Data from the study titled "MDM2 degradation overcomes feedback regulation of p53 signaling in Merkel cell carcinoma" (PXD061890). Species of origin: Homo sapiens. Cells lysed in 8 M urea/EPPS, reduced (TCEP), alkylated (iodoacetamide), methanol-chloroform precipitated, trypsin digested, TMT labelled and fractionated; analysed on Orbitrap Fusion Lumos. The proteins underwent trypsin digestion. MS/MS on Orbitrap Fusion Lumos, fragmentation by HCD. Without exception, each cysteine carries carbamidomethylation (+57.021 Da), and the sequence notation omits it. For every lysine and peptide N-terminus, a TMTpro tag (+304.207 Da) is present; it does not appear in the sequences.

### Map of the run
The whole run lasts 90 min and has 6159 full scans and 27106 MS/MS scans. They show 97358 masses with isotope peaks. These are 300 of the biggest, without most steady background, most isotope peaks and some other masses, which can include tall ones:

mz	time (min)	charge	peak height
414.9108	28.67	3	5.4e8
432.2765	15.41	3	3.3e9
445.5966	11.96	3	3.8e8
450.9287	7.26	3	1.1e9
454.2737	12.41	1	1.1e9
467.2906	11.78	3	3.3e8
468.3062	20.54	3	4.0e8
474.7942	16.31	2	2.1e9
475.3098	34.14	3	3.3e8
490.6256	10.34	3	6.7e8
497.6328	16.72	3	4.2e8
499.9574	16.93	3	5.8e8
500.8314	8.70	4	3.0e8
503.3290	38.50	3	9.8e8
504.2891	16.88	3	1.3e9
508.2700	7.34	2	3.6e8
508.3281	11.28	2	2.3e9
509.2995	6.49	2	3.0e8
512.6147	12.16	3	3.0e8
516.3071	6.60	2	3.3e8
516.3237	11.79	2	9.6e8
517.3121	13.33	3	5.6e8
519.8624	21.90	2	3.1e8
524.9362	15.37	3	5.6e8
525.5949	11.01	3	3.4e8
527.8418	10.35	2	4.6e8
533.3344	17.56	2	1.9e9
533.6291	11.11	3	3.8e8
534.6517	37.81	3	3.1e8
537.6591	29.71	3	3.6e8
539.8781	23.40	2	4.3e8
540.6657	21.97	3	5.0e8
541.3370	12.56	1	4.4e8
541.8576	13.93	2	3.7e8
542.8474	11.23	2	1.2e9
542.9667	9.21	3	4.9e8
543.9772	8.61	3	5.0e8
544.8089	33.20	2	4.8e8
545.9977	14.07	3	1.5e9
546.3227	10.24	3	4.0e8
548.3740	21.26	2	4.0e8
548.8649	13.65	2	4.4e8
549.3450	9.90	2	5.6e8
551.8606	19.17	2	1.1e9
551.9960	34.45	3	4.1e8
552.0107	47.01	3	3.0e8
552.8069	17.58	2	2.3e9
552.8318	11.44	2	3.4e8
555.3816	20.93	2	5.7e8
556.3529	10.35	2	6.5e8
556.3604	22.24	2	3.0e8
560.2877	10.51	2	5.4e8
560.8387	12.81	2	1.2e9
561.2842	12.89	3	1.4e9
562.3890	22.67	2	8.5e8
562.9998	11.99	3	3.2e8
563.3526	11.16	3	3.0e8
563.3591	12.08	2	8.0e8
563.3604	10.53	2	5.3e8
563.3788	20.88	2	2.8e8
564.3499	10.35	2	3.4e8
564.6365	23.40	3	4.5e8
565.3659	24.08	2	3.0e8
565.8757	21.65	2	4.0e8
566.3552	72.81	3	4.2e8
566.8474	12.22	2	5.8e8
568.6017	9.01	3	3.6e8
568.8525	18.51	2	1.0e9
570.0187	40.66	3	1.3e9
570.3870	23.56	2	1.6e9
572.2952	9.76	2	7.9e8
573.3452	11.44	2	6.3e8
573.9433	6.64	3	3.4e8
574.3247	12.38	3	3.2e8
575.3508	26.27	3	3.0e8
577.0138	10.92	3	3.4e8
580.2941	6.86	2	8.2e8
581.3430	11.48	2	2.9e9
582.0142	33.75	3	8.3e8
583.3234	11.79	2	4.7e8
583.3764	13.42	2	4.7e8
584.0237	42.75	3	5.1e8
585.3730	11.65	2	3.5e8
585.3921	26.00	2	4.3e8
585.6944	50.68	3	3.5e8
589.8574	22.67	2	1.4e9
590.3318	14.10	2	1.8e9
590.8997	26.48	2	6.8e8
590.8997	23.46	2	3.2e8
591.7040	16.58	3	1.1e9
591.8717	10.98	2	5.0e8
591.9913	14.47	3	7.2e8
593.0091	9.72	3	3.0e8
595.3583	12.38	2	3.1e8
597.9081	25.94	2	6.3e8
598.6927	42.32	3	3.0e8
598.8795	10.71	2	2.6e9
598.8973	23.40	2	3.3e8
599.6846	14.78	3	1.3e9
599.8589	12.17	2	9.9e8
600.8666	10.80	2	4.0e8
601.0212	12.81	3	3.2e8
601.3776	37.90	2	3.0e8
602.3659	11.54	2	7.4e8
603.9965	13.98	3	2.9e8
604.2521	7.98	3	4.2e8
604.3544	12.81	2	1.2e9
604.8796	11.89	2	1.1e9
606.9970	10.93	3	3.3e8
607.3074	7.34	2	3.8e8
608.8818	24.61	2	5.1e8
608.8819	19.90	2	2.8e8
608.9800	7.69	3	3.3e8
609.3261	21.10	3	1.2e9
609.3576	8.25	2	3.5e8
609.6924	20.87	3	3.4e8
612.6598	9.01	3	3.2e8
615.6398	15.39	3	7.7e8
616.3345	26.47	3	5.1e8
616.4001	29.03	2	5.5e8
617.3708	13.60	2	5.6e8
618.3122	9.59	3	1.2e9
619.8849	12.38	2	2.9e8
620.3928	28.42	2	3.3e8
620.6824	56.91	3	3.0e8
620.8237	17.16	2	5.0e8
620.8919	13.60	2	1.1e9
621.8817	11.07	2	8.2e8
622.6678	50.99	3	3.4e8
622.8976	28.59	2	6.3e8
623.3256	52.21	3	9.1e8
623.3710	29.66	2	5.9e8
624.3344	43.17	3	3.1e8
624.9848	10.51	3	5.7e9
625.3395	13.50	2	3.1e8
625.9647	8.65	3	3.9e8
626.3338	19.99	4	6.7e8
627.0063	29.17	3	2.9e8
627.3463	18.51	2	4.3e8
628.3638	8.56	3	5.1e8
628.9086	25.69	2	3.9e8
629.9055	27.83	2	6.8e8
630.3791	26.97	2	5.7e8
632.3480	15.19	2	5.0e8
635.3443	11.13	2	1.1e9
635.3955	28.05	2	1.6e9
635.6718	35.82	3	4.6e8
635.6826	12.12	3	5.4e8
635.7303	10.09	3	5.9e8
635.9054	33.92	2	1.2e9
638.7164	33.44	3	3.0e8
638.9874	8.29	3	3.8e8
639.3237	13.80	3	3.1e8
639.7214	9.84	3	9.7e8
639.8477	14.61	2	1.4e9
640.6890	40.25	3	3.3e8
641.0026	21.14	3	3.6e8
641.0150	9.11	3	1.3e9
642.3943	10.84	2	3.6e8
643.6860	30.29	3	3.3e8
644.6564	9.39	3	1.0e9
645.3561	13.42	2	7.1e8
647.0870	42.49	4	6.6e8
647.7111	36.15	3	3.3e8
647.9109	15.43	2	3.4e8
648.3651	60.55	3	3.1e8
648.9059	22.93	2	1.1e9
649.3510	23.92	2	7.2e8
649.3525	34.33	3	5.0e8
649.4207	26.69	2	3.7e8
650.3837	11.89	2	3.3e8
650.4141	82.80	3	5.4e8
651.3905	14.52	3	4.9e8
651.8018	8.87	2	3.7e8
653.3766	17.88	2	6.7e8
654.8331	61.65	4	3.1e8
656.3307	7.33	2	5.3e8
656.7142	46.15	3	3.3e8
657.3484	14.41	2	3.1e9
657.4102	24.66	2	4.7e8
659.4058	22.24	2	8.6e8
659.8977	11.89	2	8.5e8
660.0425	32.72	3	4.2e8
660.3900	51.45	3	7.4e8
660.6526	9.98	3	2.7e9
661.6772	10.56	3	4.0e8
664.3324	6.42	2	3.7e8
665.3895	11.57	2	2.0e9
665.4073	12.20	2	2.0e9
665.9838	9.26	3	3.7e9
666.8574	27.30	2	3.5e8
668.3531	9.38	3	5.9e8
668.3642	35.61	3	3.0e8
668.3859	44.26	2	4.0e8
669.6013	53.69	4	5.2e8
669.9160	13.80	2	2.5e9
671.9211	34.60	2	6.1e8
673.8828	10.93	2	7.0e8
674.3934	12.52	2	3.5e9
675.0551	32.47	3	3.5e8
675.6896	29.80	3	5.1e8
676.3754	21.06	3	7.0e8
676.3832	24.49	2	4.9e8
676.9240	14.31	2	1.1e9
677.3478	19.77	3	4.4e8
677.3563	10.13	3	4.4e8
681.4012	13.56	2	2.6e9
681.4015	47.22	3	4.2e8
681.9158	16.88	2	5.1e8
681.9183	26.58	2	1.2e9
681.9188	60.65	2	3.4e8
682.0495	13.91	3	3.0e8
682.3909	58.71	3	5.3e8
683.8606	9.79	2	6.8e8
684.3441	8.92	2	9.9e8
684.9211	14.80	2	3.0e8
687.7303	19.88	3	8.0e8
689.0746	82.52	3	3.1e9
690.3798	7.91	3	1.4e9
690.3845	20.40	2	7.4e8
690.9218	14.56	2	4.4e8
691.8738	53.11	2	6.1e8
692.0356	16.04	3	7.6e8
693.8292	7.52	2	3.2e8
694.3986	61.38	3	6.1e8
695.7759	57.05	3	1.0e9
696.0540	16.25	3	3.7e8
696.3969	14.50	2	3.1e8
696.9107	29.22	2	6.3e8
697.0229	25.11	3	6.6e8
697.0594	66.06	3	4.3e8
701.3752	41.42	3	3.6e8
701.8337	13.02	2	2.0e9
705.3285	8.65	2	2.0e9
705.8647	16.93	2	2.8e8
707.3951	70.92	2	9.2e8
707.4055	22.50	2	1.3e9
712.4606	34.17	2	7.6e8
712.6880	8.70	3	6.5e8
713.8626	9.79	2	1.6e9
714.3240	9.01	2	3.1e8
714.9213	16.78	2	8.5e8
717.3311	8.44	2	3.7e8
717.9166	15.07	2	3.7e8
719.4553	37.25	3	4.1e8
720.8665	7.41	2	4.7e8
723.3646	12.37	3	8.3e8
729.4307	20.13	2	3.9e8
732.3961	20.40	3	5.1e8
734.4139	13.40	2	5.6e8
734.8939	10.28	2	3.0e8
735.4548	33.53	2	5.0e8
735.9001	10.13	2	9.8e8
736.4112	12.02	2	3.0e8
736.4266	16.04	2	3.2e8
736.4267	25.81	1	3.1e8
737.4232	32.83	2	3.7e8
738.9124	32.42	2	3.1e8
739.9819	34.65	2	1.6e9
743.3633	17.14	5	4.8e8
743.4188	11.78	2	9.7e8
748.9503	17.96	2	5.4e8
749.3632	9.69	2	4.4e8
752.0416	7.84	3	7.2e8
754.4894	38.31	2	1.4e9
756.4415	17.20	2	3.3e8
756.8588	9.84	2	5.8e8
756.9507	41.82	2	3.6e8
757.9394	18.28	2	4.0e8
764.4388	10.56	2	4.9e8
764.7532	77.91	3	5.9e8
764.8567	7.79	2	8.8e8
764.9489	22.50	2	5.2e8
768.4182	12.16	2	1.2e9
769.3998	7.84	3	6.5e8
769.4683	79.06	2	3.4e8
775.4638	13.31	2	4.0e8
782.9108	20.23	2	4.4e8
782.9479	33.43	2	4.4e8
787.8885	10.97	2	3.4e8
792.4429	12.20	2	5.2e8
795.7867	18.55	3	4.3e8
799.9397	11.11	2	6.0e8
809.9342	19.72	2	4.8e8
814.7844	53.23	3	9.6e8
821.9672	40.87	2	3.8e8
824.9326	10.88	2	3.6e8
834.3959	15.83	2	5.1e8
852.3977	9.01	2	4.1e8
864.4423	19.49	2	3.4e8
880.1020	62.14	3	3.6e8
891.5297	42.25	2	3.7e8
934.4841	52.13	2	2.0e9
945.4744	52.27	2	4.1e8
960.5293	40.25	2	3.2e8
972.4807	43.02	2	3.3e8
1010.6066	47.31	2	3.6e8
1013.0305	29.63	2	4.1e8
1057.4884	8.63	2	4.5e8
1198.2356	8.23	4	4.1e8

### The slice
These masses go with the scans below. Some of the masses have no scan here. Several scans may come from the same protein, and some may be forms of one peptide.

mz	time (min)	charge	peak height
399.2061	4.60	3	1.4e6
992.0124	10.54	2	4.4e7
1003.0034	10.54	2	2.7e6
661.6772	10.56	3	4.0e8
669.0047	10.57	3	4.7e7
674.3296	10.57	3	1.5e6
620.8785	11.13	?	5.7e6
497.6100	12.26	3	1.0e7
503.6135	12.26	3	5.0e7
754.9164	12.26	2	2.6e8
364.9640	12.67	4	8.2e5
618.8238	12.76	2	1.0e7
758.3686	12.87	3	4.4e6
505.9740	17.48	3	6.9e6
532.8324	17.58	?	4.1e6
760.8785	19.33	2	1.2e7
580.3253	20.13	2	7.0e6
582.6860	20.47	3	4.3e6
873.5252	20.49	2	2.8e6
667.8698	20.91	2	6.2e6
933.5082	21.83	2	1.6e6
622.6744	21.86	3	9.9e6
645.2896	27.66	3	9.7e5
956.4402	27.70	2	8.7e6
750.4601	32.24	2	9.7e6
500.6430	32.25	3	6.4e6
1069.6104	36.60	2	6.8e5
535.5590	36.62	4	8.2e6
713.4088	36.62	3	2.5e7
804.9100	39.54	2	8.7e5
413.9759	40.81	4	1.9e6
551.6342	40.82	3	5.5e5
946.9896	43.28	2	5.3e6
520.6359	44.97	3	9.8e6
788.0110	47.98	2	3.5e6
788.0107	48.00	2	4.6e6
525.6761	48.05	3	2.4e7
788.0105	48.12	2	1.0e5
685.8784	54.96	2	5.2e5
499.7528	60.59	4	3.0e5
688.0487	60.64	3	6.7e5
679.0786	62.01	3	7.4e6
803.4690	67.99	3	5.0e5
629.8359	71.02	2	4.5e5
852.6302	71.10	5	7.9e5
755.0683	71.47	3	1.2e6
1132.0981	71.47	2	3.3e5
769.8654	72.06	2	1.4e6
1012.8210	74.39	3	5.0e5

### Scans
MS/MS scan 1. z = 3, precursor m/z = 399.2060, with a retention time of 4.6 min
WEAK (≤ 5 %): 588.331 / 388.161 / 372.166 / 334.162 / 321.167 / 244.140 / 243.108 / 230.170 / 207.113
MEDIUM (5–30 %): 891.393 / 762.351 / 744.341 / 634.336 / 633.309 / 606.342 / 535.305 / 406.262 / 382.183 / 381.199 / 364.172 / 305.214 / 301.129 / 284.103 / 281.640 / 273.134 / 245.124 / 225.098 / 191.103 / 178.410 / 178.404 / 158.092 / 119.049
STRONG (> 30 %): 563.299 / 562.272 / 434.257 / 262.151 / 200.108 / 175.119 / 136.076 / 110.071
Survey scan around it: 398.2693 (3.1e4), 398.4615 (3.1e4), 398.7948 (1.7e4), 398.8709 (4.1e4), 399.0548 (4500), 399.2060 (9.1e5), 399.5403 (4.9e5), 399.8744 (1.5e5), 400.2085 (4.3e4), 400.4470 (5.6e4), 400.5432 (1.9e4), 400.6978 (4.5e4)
Proposed sequence: EEAYHSR
Reliability: 99%
Could also be: none in contention
Fragment annotation:
175.12	y1
262.15	y2
200.11	y3^2+
562.27	y4
281.64	y4^2+
633.31	y5
762.35	y6
434.26	b1
563.30	b2
634.34	b3
158.09	y1-NH3
244.14	y2-H2O
245.12	y2-NH3
381.20	y3-H2O
382.18	y3-NH3
191.10	y3-H2O^2+
744.34	y6-H2O
406.26	a1
535.31	a2
606.34	a3
225.10	internal HS
273.13	internal YH-CO
301.13	internal YH
372.17	internal AYH
388.16	internal YHS
110.07	H immonium
136.08	Y immonium
305.21	whole tag

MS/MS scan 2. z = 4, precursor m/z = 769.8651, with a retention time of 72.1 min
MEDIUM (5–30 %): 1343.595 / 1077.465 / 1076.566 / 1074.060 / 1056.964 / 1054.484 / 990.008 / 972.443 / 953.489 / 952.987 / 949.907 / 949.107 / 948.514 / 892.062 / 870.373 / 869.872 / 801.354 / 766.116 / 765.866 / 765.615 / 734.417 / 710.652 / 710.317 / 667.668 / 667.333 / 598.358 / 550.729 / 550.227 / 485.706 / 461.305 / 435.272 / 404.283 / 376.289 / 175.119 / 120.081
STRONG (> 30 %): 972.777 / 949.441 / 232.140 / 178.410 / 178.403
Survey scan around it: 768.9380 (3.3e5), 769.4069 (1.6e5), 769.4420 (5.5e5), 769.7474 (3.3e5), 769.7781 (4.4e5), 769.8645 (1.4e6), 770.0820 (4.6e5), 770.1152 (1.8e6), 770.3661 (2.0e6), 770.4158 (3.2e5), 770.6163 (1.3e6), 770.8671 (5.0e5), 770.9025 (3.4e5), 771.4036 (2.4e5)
Proposed sequence: VGWSVDFSRPQLGEDEFSYGFDGR, carrying a sodium ion in place of a proton (+21.982 Da) at an undetermined site
Reliability: 40%
Could also be: none in contention
Fragment annotation:
175.12	y1
232.14	y2
801.35	y7
550.23	y9^2+
869.87	y15^2+
710.32	y18^3+
404.28	b1
461.31	b2
734.42	b4
948.51	b6
376.29	a1
765.62	prec-NH3^4+
120.08	F immonium
550.73	y9^2+ isotope
765.87	prec-NH3^4+ isotope
766.12	prec-NH3^4+ 2nd isotope

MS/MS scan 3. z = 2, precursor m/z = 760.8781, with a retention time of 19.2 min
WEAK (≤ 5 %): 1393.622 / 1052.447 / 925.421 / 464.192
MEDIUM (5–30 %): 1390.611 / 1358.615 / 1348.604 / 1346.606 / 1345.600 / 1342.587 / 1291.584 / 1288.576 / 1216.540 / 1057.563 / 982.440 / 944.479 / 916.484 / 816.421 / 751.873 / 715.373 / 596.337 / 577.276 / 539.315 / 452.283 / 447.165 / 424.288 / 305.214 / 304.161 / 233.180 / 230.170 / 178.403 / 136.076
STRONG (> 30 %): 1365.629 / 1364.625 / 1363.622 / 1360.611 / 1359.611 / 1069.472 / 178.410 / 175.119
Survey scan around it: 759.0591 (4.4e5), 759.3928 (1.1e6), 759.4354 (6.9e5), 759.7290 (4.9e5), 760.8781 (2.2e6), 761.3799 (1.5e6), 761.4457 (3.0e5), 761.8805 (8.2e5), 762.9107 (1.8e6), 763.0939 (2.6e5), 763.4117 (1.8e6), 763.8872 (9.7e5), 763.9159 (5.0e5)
Proposed sequence: FSGYGQLCER
Reliability: 99%
Could also be: none in contention
Fragment annotation:
175.12	y1
304.16	y2
464.19	y3
577.28	y4
925.42	y7
982.44	y8
1069.47	y9
452.28	b1
539.32	b2
596.34	b3
816.42	b5
944.48	b6
1057.56	b7
447.17	y3-NH3
1052.45	y9-NH3
424.29	a1
916.48	a6
751.87	prec-H2O^2+
136.08	Y immonium
305.21	whole tag

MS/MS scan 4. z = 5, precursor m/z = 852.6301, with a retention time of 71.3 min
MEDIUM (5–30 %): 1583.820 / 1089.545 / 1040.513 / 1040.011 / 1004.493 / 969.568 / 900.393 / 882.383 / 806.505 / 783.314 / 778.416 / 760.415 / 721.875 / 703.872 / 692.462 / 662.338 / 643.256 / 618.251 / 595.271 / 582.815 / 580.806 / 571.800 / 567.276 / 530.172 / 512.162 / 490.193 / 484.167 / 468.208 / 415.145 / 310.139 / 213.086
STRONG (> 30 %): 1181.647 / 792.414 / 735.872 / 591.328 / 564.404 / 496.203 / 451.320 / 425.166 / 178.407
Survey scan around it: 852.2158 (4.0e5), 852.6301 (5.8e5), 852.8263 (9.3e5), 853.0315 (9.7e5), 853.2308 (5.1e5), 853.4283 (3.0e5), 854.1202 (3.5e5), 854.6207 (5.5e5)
Proposed sequence: GTNVM[Oxidation]VTHYFLPPDDAVPSDDDLGTVPDYNQLK with an M+1 precursor
Reliability: 90%
Could also be: none in contention
Fragment annotation:
451.32	y1
564.40	y2
692.46	y3
806.51	y4
969.57	y5
1181.65	y7
591.33	y7^2+
580.81	b8^2+
662.34	b9^2+
735.87	b10^2+
1583.82	b11
792.41	b11^2+
1004.49	b15^2+
1040.01	b16^2+
1089.55	b17^2+
582.82	y7-NH3^2+
571.80	b8-H2O^2+
213.09	internal PD
310.14	internal PPD
415.15	internal PSDD
425.17	internal PPDD
490.19	internal PDYN
496.20	internal PPDDA
530.17	internal PSDDD
595.27	internal PPDDAV
618.25	internal PDYNQ
643.26	internal PSDDDL
1040.51	b16^2+ isotope

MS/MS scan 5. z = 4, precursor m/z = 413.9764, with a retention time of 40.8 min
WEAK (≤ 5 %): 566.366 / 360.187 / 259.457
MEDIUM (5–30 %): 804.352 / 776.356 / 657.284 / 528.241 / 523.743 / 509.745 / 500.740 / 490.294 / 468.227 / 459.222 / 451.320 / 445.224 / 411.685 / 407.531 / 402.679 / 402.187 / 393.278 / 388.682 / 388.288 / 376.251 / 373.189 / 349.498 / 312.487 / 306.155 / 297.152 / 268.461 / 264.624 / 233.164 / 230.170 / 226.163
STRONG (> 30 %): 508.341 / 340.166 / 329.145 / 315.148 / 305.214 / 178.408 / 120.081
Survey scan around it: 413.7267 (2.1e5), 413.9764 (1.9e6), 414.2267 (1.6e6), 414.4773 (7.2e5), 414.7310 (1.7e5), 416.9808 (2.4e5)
Proposed sequence: ANEFLEVGK plus a calcium ion in place of two protons (+37.947 Da), site not determined
Reliability: 90%
Could also be: none in contention
Fragment annotation:
451.32	y1
226.16	y1^2+
508.34	y2
376.25	b1
490.29	b2
657.28	b3
804.35	b4
776.36	a4
120.08	F immonium
305.21	whole tag

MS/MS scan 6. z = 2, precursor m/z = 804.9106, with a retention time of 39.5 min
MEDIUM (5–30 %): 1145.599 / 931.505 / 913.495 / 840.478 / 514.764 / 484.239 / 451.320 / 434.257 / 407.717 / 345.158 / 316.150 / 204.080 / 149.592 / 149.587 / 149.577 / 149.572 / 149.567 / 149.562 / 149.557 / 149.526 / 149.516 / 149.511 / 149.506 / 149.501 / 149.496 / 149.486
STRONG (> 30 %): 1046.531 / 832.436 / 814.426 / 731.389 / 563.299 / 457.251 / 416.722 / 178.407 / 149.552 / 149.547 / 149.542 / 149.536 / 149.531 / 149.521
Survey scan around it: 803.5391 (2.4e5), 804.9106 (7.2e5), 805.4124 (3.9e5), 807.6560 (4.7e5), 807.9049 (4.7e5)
Proposed sequence: EEPATVDVCALT
Reliability: 99%
Could also be: none in contention
Fragment annotation:
434.26	b1
563.30	b2
731.39	b4
832.44	b5
931.51	b6
1046.53	b7
1145.60	b8
814.43	b5-H2O
913.50	b6-H2O
316.15	internal TVD
345.16	internal CAL
484.24	internal PATVD

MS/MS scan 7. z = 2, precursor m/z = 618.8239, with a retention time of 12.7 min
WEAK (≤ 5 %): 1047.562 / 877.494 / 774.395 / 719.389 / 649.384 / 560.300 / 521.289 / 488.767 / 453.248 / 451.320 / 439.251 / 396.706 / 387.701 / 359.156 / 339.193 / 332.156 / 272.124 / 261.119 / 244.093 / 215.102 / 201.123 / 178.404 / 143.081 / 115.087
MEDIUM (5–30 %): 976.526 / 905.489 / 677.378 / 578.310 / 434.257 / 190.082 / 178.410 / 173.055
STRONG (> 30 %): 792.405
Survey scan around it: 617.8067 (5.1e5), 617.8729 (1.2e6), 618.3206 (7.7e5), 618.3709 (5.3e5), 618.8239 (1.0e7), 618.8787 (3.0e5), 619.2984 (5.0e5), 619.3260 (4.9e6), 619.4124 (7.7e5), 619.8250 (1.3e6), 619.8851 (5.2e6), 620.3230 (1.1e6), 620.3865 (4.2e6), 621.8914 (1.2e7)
Proposed sequence: ESGVDIAAGN
Reliability: 99%
Could also be: none in contention
Fragment annotation:
190.08	y2
261.12	y3
332.16	y4
434.26	b1
521.29	b2
578.31	b3
677.38	b4
792.41	b5
905.49	b6
976.53	b7
1047.56	b8
173.06	y2-NH3
244.09	y3-NH3
560.30	b3-H2O
774.40	b5-H2O
649.38	a4
877.49	a6
115.09	internal AA-CO
143.08	internal AA
215.10	internal VD
272.12	internal GVD
359.16	internal SGVD

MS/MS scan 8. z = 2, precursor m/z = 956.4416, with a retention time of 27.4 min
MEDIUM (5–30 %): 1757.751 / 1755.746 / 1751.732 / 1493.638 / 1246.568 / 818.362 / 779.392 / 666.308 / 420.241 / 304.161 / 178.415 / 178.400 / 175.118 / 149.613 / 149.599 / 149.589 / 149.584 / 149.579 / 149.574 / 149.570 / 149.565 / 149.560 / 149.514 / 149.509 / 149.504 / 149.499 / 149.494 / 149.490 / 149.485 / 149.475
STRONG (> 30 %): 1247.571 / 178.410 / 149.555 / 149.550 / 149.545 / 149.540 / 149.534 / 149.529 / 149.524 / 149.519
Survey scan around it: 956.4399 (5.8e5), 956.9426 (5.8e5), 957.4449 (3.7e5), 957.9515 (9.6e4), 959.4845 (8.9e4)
Proposed sequence: DMDLWEQQEEER
Reliability: 90%
Could also be: none in contention
Fragment annotation:
175.12	y1
304.16	y2
818.36	y6
1246.57	y9
420.24	b1
666.31	b3
779.39	b4

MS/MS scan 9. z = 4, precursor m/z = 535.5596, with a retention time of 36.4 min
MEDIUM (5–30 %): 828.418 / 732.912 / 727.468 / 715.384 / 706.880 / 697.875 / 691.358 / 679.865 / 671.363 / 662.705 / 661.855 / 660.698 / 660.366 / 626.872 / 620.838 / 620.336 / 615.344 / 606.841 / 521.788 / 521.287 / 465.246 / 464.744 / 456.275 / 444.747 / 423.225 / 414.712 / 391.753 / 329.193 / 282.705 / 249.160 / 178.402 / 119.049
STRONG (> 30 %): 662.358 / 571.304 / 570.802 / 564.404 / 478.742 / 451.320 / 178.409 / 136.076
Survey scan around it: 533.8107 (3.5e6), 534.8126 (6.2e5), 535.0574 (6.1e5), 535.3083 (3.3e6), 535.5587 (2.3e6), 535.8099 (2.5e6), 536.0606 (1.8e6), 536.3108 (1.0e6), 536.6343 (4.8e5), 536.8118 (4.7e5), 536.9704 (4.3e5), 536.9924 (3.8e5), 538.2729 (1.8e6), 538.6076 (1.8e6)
Proposed sequence: EEQHQLAVTAYLK with an M+1 precursor
Reliability: 99%
Could also be: none in contention
Fragment annotation:
451.32	y1
564.40	y2
282.71	y2^2+
727.47	y3
691.36	b3
828.42	b4
414.71	b4^2+
478.74	b5^2+
570.80	b7^2+
620.34	b8^2+
661.86	b9-H2O^2+
136.08	Y immonium
571.30	b7^2+ isotope
620.84	b8^2+ isotope
662.36	b9-H2O^2+ isotope

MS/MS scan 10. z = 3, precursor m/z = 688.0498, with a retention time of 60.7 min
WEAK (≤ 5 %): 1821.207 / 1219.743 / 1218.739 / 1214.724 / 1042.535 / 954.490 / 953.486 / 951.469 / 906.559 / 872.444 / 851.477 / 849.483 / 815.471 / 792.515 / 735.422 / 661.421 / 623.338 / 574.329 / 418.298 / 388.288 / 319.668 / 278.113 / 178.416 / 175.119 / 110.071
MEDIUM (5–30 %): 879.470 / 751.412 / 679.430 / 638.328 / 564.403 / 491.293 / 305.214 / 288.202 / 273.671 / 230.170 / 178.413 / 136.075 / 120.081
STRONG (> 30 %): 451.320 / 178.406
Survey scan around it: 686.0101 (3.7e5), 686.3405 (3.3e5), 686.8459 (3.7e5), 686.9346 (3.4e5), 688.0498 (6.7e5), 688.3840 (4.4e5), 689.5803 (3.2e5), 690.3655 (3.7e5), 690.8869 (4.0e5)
Proposed sequence: unidentified

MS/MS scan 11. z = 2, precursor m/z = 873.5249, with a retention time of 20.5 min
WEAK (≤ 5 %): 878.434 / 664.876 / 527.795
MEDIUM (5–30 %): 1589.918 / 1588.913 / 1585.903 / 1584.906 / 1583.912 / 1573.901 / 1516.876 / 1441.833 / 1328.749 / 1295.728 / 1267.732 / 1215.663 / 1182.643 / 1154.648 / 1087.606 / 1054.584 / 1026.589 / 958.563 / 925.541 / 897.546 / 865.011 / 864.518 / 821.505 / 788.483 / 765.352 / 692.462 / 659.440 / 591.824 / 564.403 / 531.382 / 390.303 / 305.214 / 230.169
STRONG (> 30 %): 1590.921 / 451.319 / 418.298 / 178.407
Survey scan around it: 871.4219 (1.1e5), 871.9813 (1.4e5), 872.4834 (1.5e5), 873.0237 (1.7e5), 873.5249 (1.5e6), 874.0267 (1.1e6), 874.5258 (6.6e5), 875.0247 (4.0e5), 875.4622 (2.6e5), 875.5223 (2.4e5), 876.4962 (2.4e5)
Proposed sequence: ILQEHEQIK
Reliability: 99%
Could also be: none in contention
Fragment annotation:
451.32	y1
564.40	y2
692.46	y3
821.51	y4
958.56	y5
1087.61	y6
1215.66	y7
1328.75	y8
664.88	y8^2+
418.30	b1
531.38	b2
659.44	b3
788.48	b4
925.54	b5
1054.58	b6
527.80	b6^2+
1182.64	b7
591.82	b7^2+
1295.73	b8
390.30	a1
897.55	a5
1026.59	a6
1154.65	a7
1267.73	a8
864.52	prec-H2O^2+
865.01	prec-NH3^2+
305.21	whole tag

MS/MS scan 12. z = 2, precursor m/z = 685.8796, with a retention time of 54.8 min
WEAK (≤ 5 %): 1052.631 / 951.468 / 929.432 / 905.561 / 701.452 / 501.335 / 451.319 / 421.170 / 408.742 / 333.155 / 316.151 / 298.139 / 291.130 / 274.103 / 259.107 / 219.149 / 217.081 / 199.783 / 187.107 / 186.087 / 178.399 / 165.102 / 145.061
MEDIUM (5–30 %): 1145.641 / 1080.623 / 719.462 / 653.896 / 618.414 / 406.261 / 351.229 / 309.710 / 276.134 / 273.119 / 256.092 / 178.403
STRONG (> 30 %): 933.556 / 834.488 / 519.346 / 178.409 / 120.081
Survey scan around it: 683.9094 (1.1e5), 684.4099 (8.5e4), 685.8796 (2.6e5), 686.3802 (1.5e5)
Proposed sequence: TIVTDVFQGS
Reliability: 99%
Could also be: none in contention
Fragment annotation:
291.13	y3
406.26	b1
519.35	b2
618.41	b3
719.46	b4
834.49	b5
933.56	b6
1080.62	b7
145.06	y2-H2O
273.12	y3-H2O
274.10	y3-NH3
421.17	y4-NH3
501.34	b2-H2O
701.45	b4-H2O
905.56	a6
1052.63	a7
186.09	internal QG
217.08	internal TD
276.13	internal FQ
298.14	internal VTD-H2O
316.15	internal VTD
333.16	internal FQG
120.08	F immonium

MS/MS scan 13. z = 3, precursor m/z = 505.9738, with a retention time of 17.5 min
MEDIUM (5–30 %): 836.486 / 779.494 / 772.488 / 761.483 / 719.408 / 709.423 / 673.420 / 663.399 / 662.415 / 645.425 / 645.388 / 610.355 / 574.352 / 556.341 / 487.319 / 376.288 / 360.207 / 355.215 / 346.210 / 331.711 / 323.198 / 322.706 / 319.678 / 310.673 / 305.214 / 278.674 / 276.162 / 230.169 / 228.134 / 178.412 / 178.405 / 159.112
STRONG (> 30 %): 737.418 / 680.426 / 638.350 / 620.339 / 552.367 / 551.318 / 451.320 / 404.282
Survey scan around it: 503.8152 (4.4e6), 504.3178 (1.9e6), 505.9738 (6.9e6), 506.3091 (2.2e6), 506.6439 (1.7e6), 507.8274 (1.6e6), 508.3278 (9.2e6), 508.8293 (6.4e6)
Proposed sequence: VM[Oxidation]SVVQTK
Reliability: 99%
Could also be: none in contention
Fragment annotation:
451.32	y1
552.37	y2
680.43	y3
779.49	y4
404.28	b1
551.32	b2
638.35	b3
737.42	b4
836.49	b5
662.42	y3-H2O
663.40	y3-NH3
331.71	y3-H2O^2+
761.48	y4-H2O
487.32	b2-CH4SO
574.35	b3-CH4SO
620.34	b3-H2O
673.42	b4-CH4SO
719.41	b4-H2O
772.49	b5-CH4SO
376.29	a1
610.36	a3
709.42	a4
228.13	internal VQ
305.21	whole tag

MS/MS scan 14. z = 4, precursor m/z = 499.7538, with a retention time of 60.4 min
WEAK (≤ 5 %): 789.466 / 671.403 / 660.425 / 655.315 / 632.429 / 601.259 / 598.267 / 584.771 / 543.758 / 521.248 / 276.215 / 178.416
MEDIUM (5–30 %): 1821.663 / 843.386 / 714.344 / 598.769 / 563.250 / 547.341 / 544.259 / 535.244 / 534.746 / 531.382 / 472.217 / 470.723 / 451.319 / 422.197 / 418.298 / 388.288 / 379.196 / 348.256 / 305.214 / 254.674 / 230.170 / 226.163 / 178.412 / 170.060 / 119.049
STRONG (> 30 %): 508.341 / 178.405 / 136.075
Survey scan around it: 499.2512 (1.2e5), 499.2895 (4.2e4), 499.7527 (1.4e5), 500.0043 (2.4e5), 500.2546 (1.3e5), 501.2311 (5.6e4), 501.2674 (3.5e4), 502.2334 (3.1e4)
Proposed sequence: no confident match

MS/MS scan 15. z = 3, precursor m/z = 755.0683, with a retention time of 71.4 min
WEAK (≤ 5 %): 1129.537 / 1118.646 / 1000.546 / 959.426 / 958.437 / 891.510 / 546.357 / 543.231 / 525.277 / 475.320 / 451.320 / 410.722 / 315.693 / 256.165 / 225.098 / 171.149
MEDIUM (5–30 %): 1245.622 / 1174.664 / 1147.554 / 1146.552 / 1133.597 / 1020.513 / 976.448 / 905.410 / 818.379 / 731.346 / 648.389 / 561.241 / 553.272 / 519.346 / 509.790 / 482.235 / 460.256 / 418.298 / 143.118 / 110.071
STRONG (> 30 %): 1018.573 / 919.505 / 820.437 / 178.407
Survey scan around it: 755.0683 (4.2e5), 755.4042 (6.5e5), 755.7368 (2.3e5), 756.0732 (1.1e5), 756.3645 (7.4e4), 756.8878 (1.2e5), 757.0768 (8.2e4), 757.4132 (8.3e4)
Proposed sequence: ITEGDVVVGIASSGLHSNGF
Reliability: 99%
Could also be: none in contention
Fragment annotation:
561.24	y5
731.35	y7
818.38	y8
905.41	y9
976.45	y10
1146.55	y12
1245.62	y13
418.30	b1
519.35	b2
648.39	b3
820.44	b5
919.51	b6
1018.57	b7
1174.66	b9
543.23	y5-H2O
958.44	y10-H2O
959.43	y10-NH3
1129.54	y12-NH3
891.51	a6
225.10	internal HS
256.17	internal VVG
110.07	H immonium
1147.55	y12 isotope

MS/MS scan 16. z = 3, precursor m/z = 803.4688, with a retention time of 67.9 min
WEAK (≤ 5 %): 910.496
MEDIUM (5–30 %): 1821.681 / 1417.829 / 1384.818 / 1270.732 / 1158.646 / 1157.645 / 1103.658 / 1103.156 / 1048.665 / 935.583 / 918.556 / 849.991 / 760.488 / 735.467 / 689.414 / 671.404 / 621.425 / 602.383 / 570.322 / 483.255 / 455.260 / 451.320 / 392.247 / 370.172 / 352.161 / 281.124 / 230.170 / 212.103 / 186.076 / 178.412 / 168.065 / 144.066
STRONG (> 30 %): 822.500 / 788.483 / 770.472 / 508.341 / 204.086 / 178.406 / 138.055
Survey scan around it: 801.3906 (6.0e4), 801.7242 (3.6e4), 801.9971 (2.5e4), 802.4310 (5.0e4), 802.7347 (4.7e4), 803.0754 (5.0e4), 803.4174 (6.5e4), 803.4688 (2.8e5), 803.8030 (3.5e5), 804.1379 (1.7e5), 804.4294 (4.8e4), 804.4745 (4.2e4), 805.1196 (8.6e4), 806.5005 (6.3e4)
Proposed sequence: SPISVPGGSALISNLGK + O-linked sugar of composition HexNAc1 (+203.079 Da) (site open)
Reliability: 90%
Could also be: none in contention
Fragment annotation:
451.32	y1
508.34	y2
621.43	y3
735.47	y4
822.50	y5
935.58	y6
1048.67	y7
1417.83	y12
392.25	b1
602.38	b3
689.41	b4
788.48	b5
1157.65	b10
1270.73	b11
918.56	y6-NH3
671.40	b4-H2O
770.47	b5-H2O
760.49	a5
138.06	HexNAc fragment
144.07	HexNAc fragment
168.07	HexNAc-2H2O
186.08	HexNAc-H2O
204.09	HexNAc
1103.16	Y0^2+
212.10	internal PGG
370.17	internal PGGSA
483.26	internal PGGSAL
1158.65	b10 isotope

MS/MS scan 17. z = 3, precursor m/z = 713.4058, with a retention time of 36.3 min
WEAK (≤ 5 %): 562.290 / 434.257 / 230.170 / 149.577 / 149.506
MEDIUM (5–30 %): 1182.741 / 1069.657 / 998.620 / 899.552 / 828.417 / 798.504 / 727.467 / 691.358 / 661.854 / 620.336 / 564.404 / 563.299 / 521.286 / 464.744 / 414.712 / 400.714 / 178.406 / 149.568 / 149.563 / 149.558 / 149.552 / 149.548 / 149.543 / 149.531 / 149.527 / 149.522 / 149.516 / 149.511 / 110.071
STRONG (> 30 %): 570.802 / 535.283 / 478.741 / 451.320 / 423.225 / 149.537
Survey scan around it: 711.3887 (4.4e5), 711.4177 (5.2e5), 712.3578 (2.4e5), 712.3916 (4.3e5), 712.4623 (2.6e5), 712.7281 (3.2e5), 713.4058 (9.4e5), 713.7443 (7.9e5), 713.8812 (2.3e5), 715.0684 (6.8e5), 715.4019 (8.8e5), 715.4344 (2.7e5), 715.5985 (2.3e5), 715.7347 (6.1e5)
Proposed sequence: EEQHQLAVTAYLK
Reliability: 99%
Could also be: none in contention
Fragment annotation:
451.32	y1
564.40	y2
727.47	y3
798.50	y4
899.55	y5
998.62	y6
1069.66	y7
1182.74	y8
434.26	b1
563.30	b2
691.36	b3
828.42	b4
414.71	b4^2+
478.74	b5^2+
535.28	b6^2+
570.80	b7^2+
620.34	b8^2+
562.29	b7-NH3^2+
661.85	b9-H2O^2+
110.07	H immonium

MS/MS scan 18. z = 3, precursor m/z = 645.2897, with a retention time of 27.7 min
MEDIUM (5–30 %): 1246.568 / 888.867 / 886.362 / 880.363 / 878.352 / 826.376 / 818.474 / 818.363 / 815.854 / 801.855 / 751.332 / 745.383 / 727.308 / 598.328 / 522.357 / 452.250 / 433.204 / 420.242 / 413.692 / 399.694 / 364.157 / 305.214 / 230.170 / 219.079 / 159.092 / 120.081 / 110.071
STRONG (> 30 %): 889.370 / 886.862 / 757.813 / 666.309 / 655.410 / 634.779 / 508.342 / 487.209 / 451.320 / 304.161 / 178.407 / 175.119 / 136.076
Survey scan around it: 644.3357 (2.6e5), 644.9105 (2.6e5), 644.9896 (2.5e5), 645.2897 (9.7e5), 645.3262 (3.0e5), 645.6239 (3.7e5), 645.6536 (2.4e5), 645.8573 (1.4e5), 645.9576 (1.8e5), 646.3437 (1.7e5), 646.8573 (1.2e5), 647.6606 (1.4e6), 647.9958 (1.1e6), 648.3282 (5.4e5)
Compared with scan 8, this peptide measures about 21.98 Da heavier. The peaks in common include that scan's b1, b3, y1, y2 and y6.
Proposed sequence: DMDLWEQQEEER with a sodium ion in place of a proton (+21.982 Da) (unlocalised)
Reliability: 90%
Could also be: none in contention
Fragment annotation:
175.12	y1
304.16	y2
433.20	y3
818.36	y6
634.78	y9^2+
757.81	y11^2+
420.24	b1
666.31	b3
159.09	W immonium
305.21	whole tag

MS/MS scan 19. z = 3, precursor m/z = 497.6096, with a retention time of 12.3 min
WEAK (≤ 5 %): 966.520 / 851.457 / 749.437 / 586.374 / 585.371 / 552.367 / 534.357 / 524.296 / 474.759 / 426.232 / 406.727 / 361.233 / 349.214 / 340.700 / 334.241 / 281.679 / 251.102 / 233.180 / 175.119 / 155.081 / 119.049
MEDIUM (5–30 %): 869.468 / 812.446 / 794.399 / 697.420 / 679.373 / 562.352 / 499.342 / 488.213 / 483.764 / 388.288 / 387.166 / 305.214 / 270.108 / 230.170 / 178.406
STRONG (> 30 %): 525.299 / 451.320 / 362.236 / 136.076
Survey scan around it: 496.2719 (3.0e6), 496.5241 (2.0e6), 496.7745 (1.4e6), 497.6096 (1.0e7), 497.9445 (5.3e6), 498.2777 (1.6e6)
Proposed sequence: GYPGDYT[Dehydrated]K
Reliability: 85%
Could also be: none in contention
Fragment annotation:
451.32	y1
534.36	y2
697.42	y3
349.21	y3^2+
812.45	y4
406.73	y4^2+
869.47	y5
966.52	y6
483.76	y6^2+
362.24	b1
525.30	b2
679.37	b4
794.40	b5
340.70	y3-NH3^2+
851.46	y5-H2O
426.23	y5-H2O^2+
474.76	y6-H2O^2+
334.24	a1
155.08	internal PG
270.11	internal PGD
136.08	Y immonium
305.21	whole tag

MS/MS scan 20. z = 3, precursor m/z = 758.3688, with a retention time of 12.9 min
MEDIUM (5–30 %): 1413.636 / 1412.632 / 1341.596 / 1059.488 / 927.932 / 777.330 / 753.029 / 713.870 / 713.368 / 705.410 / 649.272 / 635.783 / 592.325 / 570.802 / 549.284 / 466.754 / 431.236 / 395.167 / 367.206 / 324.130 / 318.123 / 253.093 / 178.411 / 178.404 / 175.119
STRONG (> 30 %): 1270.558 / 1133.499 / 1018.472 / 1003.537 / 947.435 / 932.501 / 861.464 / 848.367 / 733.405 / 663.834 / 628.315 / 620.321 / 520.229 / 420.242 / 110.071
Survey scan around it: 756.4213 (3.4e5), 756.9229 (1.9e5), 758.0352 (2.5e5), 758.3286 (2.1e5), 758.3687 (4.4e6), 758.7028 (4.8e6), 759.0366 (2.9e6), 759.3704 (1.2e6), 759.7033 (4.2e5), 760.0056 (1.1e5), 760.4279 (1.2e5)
Proposed sequence: no reliable match

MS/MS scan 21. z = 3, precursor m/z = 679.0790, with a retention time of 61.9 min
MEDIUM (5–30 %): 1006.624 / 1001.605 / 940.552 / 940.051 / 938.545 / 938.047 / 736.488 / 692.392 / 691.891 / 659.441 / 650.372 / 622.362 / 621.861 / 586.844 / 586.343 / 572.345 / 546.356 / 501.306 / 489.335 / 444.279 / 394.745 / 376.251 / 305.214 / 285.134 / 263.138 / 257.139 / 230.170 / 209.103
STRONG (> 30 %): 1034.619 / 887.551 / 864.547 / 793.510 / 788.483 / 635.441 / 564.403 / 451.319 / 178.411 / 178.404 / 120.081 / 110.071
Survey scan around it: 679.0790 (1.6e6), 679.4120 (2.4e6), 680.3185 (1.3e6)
Proposed sequence: ALGLEVFHAGTALK
Reliability: 99%
Could also be: none in contention
Fragment annotation:
451.32	y1
564.40	y2
635.44	y3
736.49	y4
793.51	y5
864.55	y6
1001.61	y7
501.31	y7^2+
376.25	b1
489.34	b2
546.36	b3
659.44	b4
788.48	b5
887.55	b6
1034.62	b7
586.34	b8^2+
621.86	b9^2+
650.37	b10^2+
691.89	b11-H2O^2+
1006.62	a7
209.10	internal HA
257.14	internal FH-CO
285.13	internal FH
110.07	H immonium
120.08	F immonium
305.21	whole tag
586.84	b8^2+ isotope
622.36	b9^2+ isotope
692.39	b11-H2O^2+ isotope

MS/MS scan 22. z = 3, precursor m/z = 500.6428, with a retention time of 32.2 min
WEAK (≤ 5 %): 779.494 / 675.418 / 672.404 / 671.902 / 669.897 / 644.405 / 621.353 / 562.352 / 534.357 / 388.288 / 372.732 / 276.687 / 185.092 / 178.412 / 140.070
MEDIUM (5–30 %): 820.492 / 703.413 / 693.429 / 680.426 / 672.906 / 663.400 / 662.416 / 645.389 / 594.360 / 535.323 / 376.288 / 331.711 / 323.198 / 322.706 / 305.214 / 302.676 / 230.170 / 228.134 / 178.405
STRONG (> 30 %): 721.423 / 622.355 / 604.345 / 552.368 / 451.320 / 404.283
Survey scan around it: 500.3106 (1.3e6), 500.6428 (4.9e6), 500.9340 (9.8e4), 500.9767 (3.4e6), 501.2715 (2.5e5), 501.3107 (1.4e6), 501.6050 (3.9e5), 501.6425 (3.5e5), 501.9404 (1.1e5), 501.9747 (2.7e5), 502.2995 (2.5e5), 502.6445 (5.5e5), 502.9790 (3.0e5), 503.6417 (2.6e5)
Against scan 13, this peptide measures about 15.99 Da lighter. Shared peaks include that scan's b1, y1, y2, y3 and y4. Shifted by that mass: that scan's b2 to 535.32, b3 to 622.36, b4 to 721.42, b5 to 820.49.
Proposed sequence: VMSVVQTK
Reliability: 99%
Could also be: none in contention
Fragment annotation:
451.32	y1
552.37	y2
276.69	y2^2+
680.43	y3
779.49	y4
404.28	b1
535.32	b2
622.36	b3
721.42	b4
820.49	b5
534.36	y2-H2O
662.42	y3-H2O
663.40	y3-NH3
331.71	y3-H2O^2+
604.35	b3-H2O
703.41	b4-H2O
376.29	a1
594.36	a3
693.43	a4
228.13	internal VQ
305.21	whole tag

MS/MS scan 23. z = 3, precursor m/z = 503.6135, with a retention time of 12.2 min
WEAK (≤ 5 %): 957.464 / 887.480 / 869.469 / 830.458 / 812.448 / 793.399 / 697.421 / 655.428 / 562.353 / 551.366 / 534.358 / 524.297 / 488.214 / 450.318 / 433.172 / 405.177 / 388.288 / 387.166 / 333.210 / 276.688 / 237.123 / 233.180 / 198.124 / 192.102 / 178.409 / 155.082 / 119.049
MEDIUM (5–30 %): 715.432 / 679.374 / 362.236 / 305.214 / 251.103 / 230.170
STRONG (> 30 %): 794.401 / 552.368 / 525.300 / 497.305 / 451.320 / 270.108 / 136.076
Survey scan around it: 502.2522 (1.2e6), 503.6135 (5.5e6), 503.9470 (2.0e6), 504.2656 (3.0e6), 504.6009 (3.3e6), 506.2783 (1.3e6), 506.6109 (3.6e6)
Compared with scan 19, this peptide measures about 18.01 Da heavier. The peaks in common include that scan's b1, b2, b4, b5 and y1. Moved by the same mass: that scan's y2 to 552.37, y3 to 715.43, y4 to 830.46, y5 to 887.48.
Proposed sequence: GYPGDYTK
Reliability: 99%
Could also be: none in contention
Fragment annotation:
451.32	y1
552.37	y2
276.69	y2^2+
715.43	y3
830.46	y4
887.48	y5
362.24	b1
525.30	b2
679.37	b4
794.40	b5
957.46	b6
534.36	y2-H2O
697.42	y3-H2O
812.45	y4-H2O
869.47	y5-H2O
497.31	a2
155.08	internal PG
270.11	internal PGD
433.17	internal YPGD
136.08	Y immonium
305.21	whole tag

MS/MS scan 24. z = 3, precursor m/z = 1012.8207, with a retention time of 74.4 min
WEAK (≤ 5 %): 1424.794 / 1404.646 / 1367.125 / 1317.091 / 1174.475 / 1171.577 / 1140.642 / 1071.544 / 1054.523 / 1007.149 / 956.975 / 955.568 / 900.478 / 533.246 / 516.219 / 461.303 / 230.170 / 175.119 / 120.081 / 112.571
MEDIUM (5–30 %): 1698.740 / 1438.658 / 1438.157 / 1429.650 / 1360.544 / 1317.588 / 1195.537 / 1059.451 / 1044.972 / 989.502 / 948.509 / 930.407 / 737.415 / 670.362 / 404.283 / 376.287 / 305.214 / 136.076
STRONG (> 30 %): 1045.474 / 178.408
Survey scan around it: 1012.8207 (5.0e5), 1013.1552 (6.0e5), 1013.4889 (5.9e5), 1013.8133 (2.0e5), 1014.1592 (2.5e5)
Proposed sequence: VGWSVDFSRPQLGEDEFSYGFD[Dehydrated]GR
Reliability: 35%
Could also be: none in contention
Fragment annotation:
175.12	y1
533.25	y5
930.41	y8
1059.45	y9
1174.48	y10
1360.54	y12
1698.74	y15
1044.97	y18^2+
1195.54	y21^2+
1317.09	y23^2+
404.28	b1
461.30	b2
948.51	b6
989.50	b15^2+
516.22	y5-NH3
376.29	a1
1007.15	prec-NH3^3+
120.08	F immonium
136.08	Y immonium
305.21	whole tag
1045.47	y18^2+ isotope

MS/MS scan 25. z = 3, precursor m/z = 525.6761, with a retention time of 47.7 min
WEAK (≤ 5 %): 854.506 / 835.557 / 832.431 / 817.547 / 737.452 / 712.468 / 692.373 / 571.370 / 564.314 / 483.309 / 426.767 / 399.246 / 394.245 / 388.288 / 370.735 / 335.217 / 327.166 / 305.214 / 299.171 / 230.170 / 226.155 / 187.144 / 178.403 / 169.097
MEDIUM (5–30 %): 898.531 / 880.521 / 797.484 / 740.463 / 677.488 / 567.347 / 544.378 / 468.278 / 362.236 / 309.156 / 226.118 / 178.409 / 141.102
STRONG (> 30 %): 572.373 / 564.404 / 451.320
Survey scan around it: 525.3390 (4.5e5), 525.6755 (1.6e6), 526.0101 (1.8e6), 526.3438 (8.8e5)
Proposed sequence: GPLPAGTILK
Reliability: 99%
Could also be: none in contention
Fragment annotation:
451.32	y1
564.40	y2
677.49	y3
835.56	y5
362.24	b1
572.37	b3
740.46	b5
797.48	b6
898.53	b7
817.55	y5-H2O
880.52	b7-H2O
544.38	a3
712.47	a5
141.10	internal PA-CO
169.10	internal PA
226.12	internal PAG
327.17	internal PAGT
305.21	whole tag

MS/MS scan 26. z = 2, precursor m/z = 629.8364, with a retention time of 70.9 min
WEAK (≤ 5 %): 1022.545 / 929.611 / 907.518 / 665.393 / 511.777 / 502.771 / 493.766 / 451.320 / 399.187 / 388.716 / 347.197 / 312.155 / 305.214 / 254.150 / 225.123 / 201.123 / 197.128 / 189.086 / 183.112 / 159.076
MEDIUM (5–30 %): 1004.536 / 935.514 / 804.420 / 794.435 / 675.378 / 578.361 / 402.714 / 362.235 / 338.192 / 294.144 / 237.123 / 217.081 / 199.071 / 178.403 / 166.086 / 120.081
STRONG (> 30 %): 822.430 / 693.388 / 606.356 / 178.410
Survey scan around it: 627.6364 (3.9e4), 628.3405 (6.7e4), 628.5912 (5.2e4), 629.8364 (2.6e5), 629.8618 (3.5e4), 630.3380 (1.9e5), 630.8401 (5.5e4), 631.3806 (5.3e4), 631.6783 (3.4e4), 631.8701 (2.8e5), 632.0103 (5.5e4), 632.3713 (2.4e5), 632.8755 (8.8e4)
Proposed sequence: GPFSEISAF
Reliability: 99%
Could also be: none in contention
Fragment annotation:
166.09	y1
237.12	y2
362.24	b1
606.36	b3
693.39	b4
822.43	b5
935.51	b6
1022.55	b7
675.38	b4-H2O
804.42	b5-H2O
1004.54	b7-H2O
578.36	a3
665.39	a4
794.44	a5
907.52	a6
159.08	internal SA
183.11	internal IS-H2O
189.09	internal SE-CO
199.07	internal SE-H2O
201.12	internal IS
217.08	internal SE
120.08	F immonium
305.21	whole tag

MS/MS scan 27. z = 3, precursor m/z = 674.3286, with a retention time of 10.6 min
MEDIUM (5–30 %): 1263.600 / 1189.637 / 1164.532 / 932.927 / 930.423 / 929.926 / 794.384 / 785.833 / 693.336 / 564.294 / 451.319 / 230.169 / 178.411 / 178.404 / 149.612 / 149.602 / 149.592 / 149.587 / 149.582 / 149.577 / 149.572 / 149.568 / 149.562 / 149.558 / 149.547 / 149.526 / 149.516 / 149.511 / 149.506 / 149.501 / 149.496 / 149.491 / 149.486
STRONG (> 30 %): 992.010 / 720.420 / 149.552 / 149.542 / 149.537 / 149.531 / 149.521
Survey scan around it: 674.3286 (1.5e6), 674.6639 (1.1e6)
Proposed sequence: SGDETPGSEVPGDK + a potassium ion in place of a proton (+37.956 Da) (site open)
Reliability: 40%
Could also be: none in contention
Fragment annotation:
451.32	y1
720.42	y4
564.29	b3
693.34	b4
794.38	b5

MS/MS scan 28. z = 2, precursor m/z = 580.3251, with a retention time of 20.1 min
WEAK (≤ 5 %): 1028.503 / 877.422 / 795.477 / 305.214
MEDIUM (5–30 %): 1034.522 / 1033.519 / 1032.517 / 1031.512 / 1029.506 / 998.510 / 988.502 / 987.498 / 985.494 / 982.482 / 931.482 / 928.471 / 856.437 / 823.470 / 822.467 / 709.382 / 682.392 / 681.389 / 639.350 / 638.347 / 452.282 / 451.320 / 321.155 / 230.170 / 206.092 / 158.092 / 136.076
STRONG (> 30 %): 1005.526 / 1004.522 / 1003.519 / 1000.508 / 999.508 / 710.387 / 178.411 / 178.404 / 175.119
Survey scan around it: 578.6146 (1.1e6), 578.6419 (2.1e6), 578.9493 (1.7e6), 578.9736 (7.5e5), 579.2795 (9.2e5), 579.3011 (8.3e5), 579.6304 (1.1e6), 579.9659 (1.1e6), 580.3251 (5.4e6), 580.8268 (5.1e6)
Proposed sequence: FEGAIYR
Reliability: 99%
Could also be: none in contention
Fragment annotation:
175.12	y1
452.28	b1
638.35	b3
709.38	b4
822.47	b5
158.09	y1-NH3
321.16	y2-NH3
681.39	a4
136.08	Y immonium
305.21	whole tag

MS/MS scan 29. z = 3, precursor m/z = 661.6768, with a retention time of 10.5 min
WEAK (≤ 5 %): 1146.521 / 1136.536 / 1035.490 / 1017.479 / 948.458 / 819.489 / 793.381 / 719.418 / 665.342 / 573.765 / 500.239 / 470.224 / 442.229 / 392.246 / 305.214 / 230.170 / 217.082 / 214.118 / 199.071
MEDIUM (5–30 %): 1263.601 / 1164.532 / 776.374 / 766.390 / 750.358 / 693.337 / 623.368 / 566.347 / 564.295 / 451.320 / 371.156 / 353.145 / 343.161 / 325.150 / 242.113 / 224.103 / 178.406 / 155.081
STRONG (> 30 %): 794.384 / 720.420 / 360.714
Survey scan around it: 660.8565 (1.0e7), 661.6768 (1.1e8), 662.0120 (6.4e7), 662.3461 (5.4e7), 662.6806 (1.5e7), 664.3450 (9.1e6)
Proposed sequence: SGDETPGSEVPGDK
Reliability: 99%
Could also be: none in contention
Fragment annotation:
451.32	y1
566.35	y2
623.37	y3
720.42	y4
360.71	y4^2+
819.49	y5
392.25	b1
564.30	b3
693.34	b4
794.38	b5
948.46	b7
1035.49	b8
1164.53	b9
1263.60	b10
776.37	b5-H2O
1017.48	b8-H2O
1146.52	b9-H2O
665.34	a4
766.39	a5
1136.54	a9
155.08	internal PG
199.07	internal SE-H2O
217.08	internal SE
224.10	internal PGS-H2O
242.11	internal PGS
343.16	internal TPGS
371.16	internal PGSE
470.22	internal PGSEV
305.21	whole tag

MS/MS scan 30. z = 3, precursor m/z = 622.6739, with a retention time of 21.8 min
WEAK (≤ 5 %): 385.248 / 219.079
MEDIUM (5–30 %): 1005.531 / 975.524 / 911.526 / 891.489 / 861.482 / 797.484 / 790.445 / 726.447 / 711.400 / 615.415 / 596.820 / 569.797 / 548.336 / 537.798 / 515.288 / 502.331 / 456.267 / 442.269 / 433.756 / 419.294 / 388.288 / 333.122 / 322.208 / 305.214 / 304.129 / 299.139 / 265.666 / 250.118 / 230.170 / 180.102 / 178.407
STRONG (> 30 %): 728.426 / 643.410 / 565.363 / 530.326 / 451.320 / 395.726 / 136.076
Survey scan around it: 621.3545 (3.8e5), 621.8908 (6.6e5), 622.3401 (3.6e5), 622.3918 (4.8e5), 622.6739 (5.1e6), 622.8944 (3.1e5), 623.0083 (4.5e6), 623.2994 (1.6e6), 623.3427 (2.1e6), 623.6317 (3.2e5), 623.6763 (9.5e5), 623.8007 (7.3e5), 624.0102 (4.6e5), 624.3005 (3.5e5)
Proposed sequence: PQLM[Oxidation]ANYYNK
Reliability: 99%
Could also be: none in contention
Fragment annotation:
451.32	y1
565.36	y2
728.43	y3
891.49	y4
1005.53	y5
530.33	b2
643.41	b3
790.45	b4
861.48	b5
975.52	b6
548.34	y2-NH3
711.40	y3-NH3
726.45	b4-CH4SO
797.48	b5-CH4SO
911.53	b6-CH4SO
502.33	a2
615.42	a3
219.08	internal M[Oxidation]A
333.12	internal M[Oxidation]AN
136.08	Y immonium
305.21	whole tag

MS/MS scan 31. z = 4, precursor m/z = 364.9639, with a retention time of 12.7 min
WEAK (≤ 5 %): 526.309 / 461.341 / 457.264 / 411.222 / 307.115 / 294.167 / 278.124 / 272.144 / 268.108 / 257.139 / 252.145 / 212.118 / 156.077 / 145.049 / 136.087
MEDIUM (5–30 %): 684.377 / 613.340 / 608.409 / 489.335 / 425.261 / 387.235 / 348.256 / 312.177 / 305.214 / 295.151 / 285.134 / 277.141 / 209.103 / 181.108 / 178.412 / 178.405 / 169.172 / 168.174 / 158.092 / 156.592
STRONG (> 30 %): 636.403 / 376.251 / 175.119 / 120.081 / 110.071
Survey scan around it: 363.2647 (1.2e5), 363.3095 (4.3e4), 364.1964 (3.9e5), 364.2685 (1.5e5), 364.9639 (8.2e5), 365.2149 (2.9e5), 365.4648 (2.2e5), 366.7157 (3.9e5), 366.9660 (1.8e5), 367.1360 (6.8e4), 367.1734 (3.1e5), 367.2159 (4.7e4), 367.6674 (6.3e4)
Proposed sequence: ALFHASTLHR
Reliability: 99%
Could also be: none in contention
Fragment annotation:
175.12	y1
312.18	y2
156.59	y2^2+
425.26	y3
526.31	y4
613.34	y5
684.38	y6
411.22	y7^2+
376.25	b1
489.34	b2
636.40	b3
387.24	b4^2+
158.09	y1-NH3
294.17	y2-H2O
295.15	y2-NH3
457.26	b6-H2O^2+
348.26	a1
461.34	a2
608.41	a3
181.11	internal HA-CO
209.10	internal HA
257.14	internal FH-CO
285.13	internal FH
110.07	H immonium
120.08	F immonium
305.21	whole tag

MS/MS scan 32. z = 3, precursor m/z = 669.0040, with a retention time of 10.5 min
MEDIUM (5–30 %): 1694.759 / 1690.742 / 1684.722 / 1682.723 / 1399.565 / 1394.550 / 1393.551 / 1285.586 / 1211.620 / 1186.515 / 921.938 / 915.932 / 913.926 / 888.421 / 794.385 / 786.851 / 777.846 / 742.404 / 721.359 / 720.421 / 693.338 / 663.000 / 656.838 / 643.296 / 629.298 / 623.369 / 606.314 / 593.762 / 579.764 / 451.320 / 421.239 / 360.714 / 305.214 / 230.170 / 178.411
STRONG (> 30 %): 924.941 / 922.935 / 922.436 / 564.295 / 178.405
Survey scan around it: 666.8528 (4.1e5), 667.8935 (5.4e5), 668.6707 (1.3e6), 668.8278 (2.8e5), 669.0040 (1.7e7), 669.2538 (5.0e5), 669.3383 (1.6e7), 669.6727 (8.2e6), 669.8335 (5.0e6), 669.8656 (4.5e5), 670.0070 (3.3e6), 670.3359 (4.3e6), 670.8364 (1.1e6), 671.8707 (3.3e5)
Relative to scan 29, the neutral mass is about 21.98 Da heavier. Shared peaks include scan 29's b3, b4, b5, y1, y3, y4 and y4^2+. Shifted by that mass: that scan's b9 to 1186.52, b10 to 1285.59.
Proposed sequence: SGDETPGSEVPGDK + a sodium ion in place of a proton (+21.982 Da) (site open)
Reliability: 90%
Could also be: none in contention
Fragment annotation:
451.32	y1
623.37	y3
720.42	y4
360.71	y4^2+
1211.62	y9
606.31	y9^2+
656.84	y10^2+
721.36	y11^2+
564.30	b3
693.34	b4
794.39	b5
1186.52	b9
1285.59	b10
663.00	prec-H2O^3+
305.21	whole tag

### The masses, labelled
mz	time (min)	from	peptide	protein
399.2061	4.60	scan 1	EEAYHSR	HNRNPUL2
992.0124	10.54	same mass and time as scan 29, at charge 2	SGDETPGSEVPGDK	HNRNPUL2
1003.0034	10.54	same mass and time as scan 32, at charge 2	SGDETPGSEVPGDK with a sodium ion in place of a proton (+21.982 Da); the site is not settled	HNRNPUL2
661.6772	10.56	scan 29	SGDETPGSEVPGDK	HNRNPUL2
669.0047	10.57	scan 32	SGDETPGSEVPGDK with a sodium ion in place of a proton (+21.982 Da); the site is not settled	HNRNPUL2
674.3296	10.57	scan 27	SGDETPGSEVPGDK + a potassium ion in place of a proton (+37.956 Da) (site open) (only a guess)	HNRNPUL2, if the peptide is right
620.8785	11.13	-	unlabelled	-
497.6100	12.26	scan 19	GYPGDYT[Dehydrated]K	GART
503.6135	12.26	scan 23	GYPGDYTK	GART
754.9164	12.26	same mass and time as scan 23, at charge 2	GYPGDYTK	GART
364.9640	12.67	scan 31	ALFHASTLHR	EIF3A
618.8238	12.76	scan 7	ESGVDIAAGN	GART
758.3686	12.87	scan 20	unlabelled	-
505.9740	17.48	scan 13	VM[Oxidation]SVVQTK	HCFC1
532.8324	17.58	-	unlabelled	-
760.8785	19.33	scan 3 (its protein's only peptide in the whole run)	FSGYGQLCER	RMND5A (rests on one peptide)
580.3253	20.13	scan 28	FEGAIYR	GART
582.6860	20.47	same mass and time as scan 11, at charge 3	ILQEHEQIK	EIF3A
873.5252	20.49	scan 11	ILQEHEQIK	EIF3A
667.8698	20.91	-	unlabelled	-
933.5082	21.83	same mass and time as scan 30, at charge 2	PQLM[Oxidation]ANYYNK	EIF3A
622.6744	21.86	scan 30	PQLM[Oxidation]ANYYNK	EIF3A
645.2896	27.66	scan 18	DMDLWEQQEEER, carrying a sodium ion in place of a proton (+21.982 Da) at an undetermined site	EIF3A
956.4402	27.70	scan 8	DMDLWEQQEEER	EIF3A
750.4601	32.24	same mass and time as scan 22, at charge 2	VMSVVQTK	HCFC1
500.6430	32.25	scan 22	VMSVVQTK	HCFC1
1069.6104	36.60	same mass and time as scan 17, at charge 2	EEQHQLAVTAYLK	EIF3A
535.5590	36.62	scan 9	EEQHQLAVTAYLK with an M+1 precursor	EIF3A
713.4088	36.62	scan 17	EEQHQLAVTAYLK	EIF3A
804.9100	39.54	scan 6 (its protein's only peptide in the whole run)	EEPATVDVCALT	OGFOD2 (rests on one peptide)
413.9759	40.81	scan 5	ANEFLEVGK with a calcium ion in place of two protons (+37.947 Da); the site is not settled	EIF3A
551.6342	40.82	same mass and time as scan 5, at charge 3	ANEFLEVGK with a calcium ion in place of two protons (+37.947 Da) (unlocalised)	EIF3A
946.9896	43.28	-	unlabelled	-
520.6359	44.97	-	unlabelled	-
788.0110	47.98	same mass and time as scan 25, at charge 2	GPLPAGTILK	HCFC1
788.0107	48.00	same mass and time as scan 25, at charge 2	GPLPAGTILK	HCFC1
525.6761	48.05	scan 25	GPLPAGTILK	HCFC1
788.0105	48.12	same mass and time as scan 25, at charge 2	GPLPAGTILK	HCFC1
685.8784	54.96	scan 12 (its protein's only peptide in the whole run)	TIVTDVFQGS	USP39 (rests on one peptide)
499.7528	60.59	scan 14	unlabelled	-
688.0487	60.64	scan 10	unlabelled	-
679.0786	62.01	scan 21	ALGLEVFHAGTALK	GART
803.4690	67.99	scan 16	SPISVPGGSALISNLGK and O-linked sugar of composition HexNAc1 (+203.079 Da), position not fixed by the fragments	HCFC1
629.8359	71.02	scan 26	GPFSEISAF	HCFC1
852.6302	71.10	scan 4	GTNVM[Oxidation]VTHYFLPPDDAVPSDDDLGTVPDYNQLK with an M+1 precursor	HCFC1
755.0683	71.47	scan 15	ITEGDVVVGIASSGLHSNGF	GART
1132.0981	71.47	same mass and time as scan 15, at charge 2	ITEGDVVVGIASSGLHSNGF	GART
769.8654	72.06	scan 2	VGWSVDFSRPQLGEDEFSYGFDGR + a sodium ion in place of a proton (+21.982 Da) (site open) (only a guess)	HNRNPUL2, if the peptide is right
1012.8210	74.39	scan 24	VGWSVDFSRPQLGEDEFSYGFD[Dehydrated]GR (only a guess)	HNRNPUL2, if the peptide is right

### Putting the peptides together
- Scans 1, 29 and 32: 2 peptides of Heterogeneous nuclear ribonucleoprotein U-like protein 2 (HNRNPUL2, Q1KMD3). These scans cover residues 161-174 and 219-225 of its 747 residues. Scans 2, 24 and 27 may belong here too.
- Scans 4, 13, 16, 22, 25 and 26: 5 peptides of Host cell factor 1 (HCFC1, P51610). These scans cover residues 666-690, 714-723, 1820-1852 and 1875-1883 of its 2035 residues.
- Scans 5, 8, 9, 11, 17, 18, 30 and 31: 6 peptides of Eukaryotic translation initiation factor 3 subunit A (EIF3A, Q14152). These scans cover residues 15-23, 269-278, 289-298, 547-559, 624-632 and 721-732 of its 1382 residues.
- Scans 7, 15, 19, 21, 23 and 28: 5 peptides of Trifunctional purine biosynthetic protein adenosine-3 (GART, P22102). These scans cover residues 343-350, 362-375, 412-418, 439-448 and 605-624 of its 1010 residues.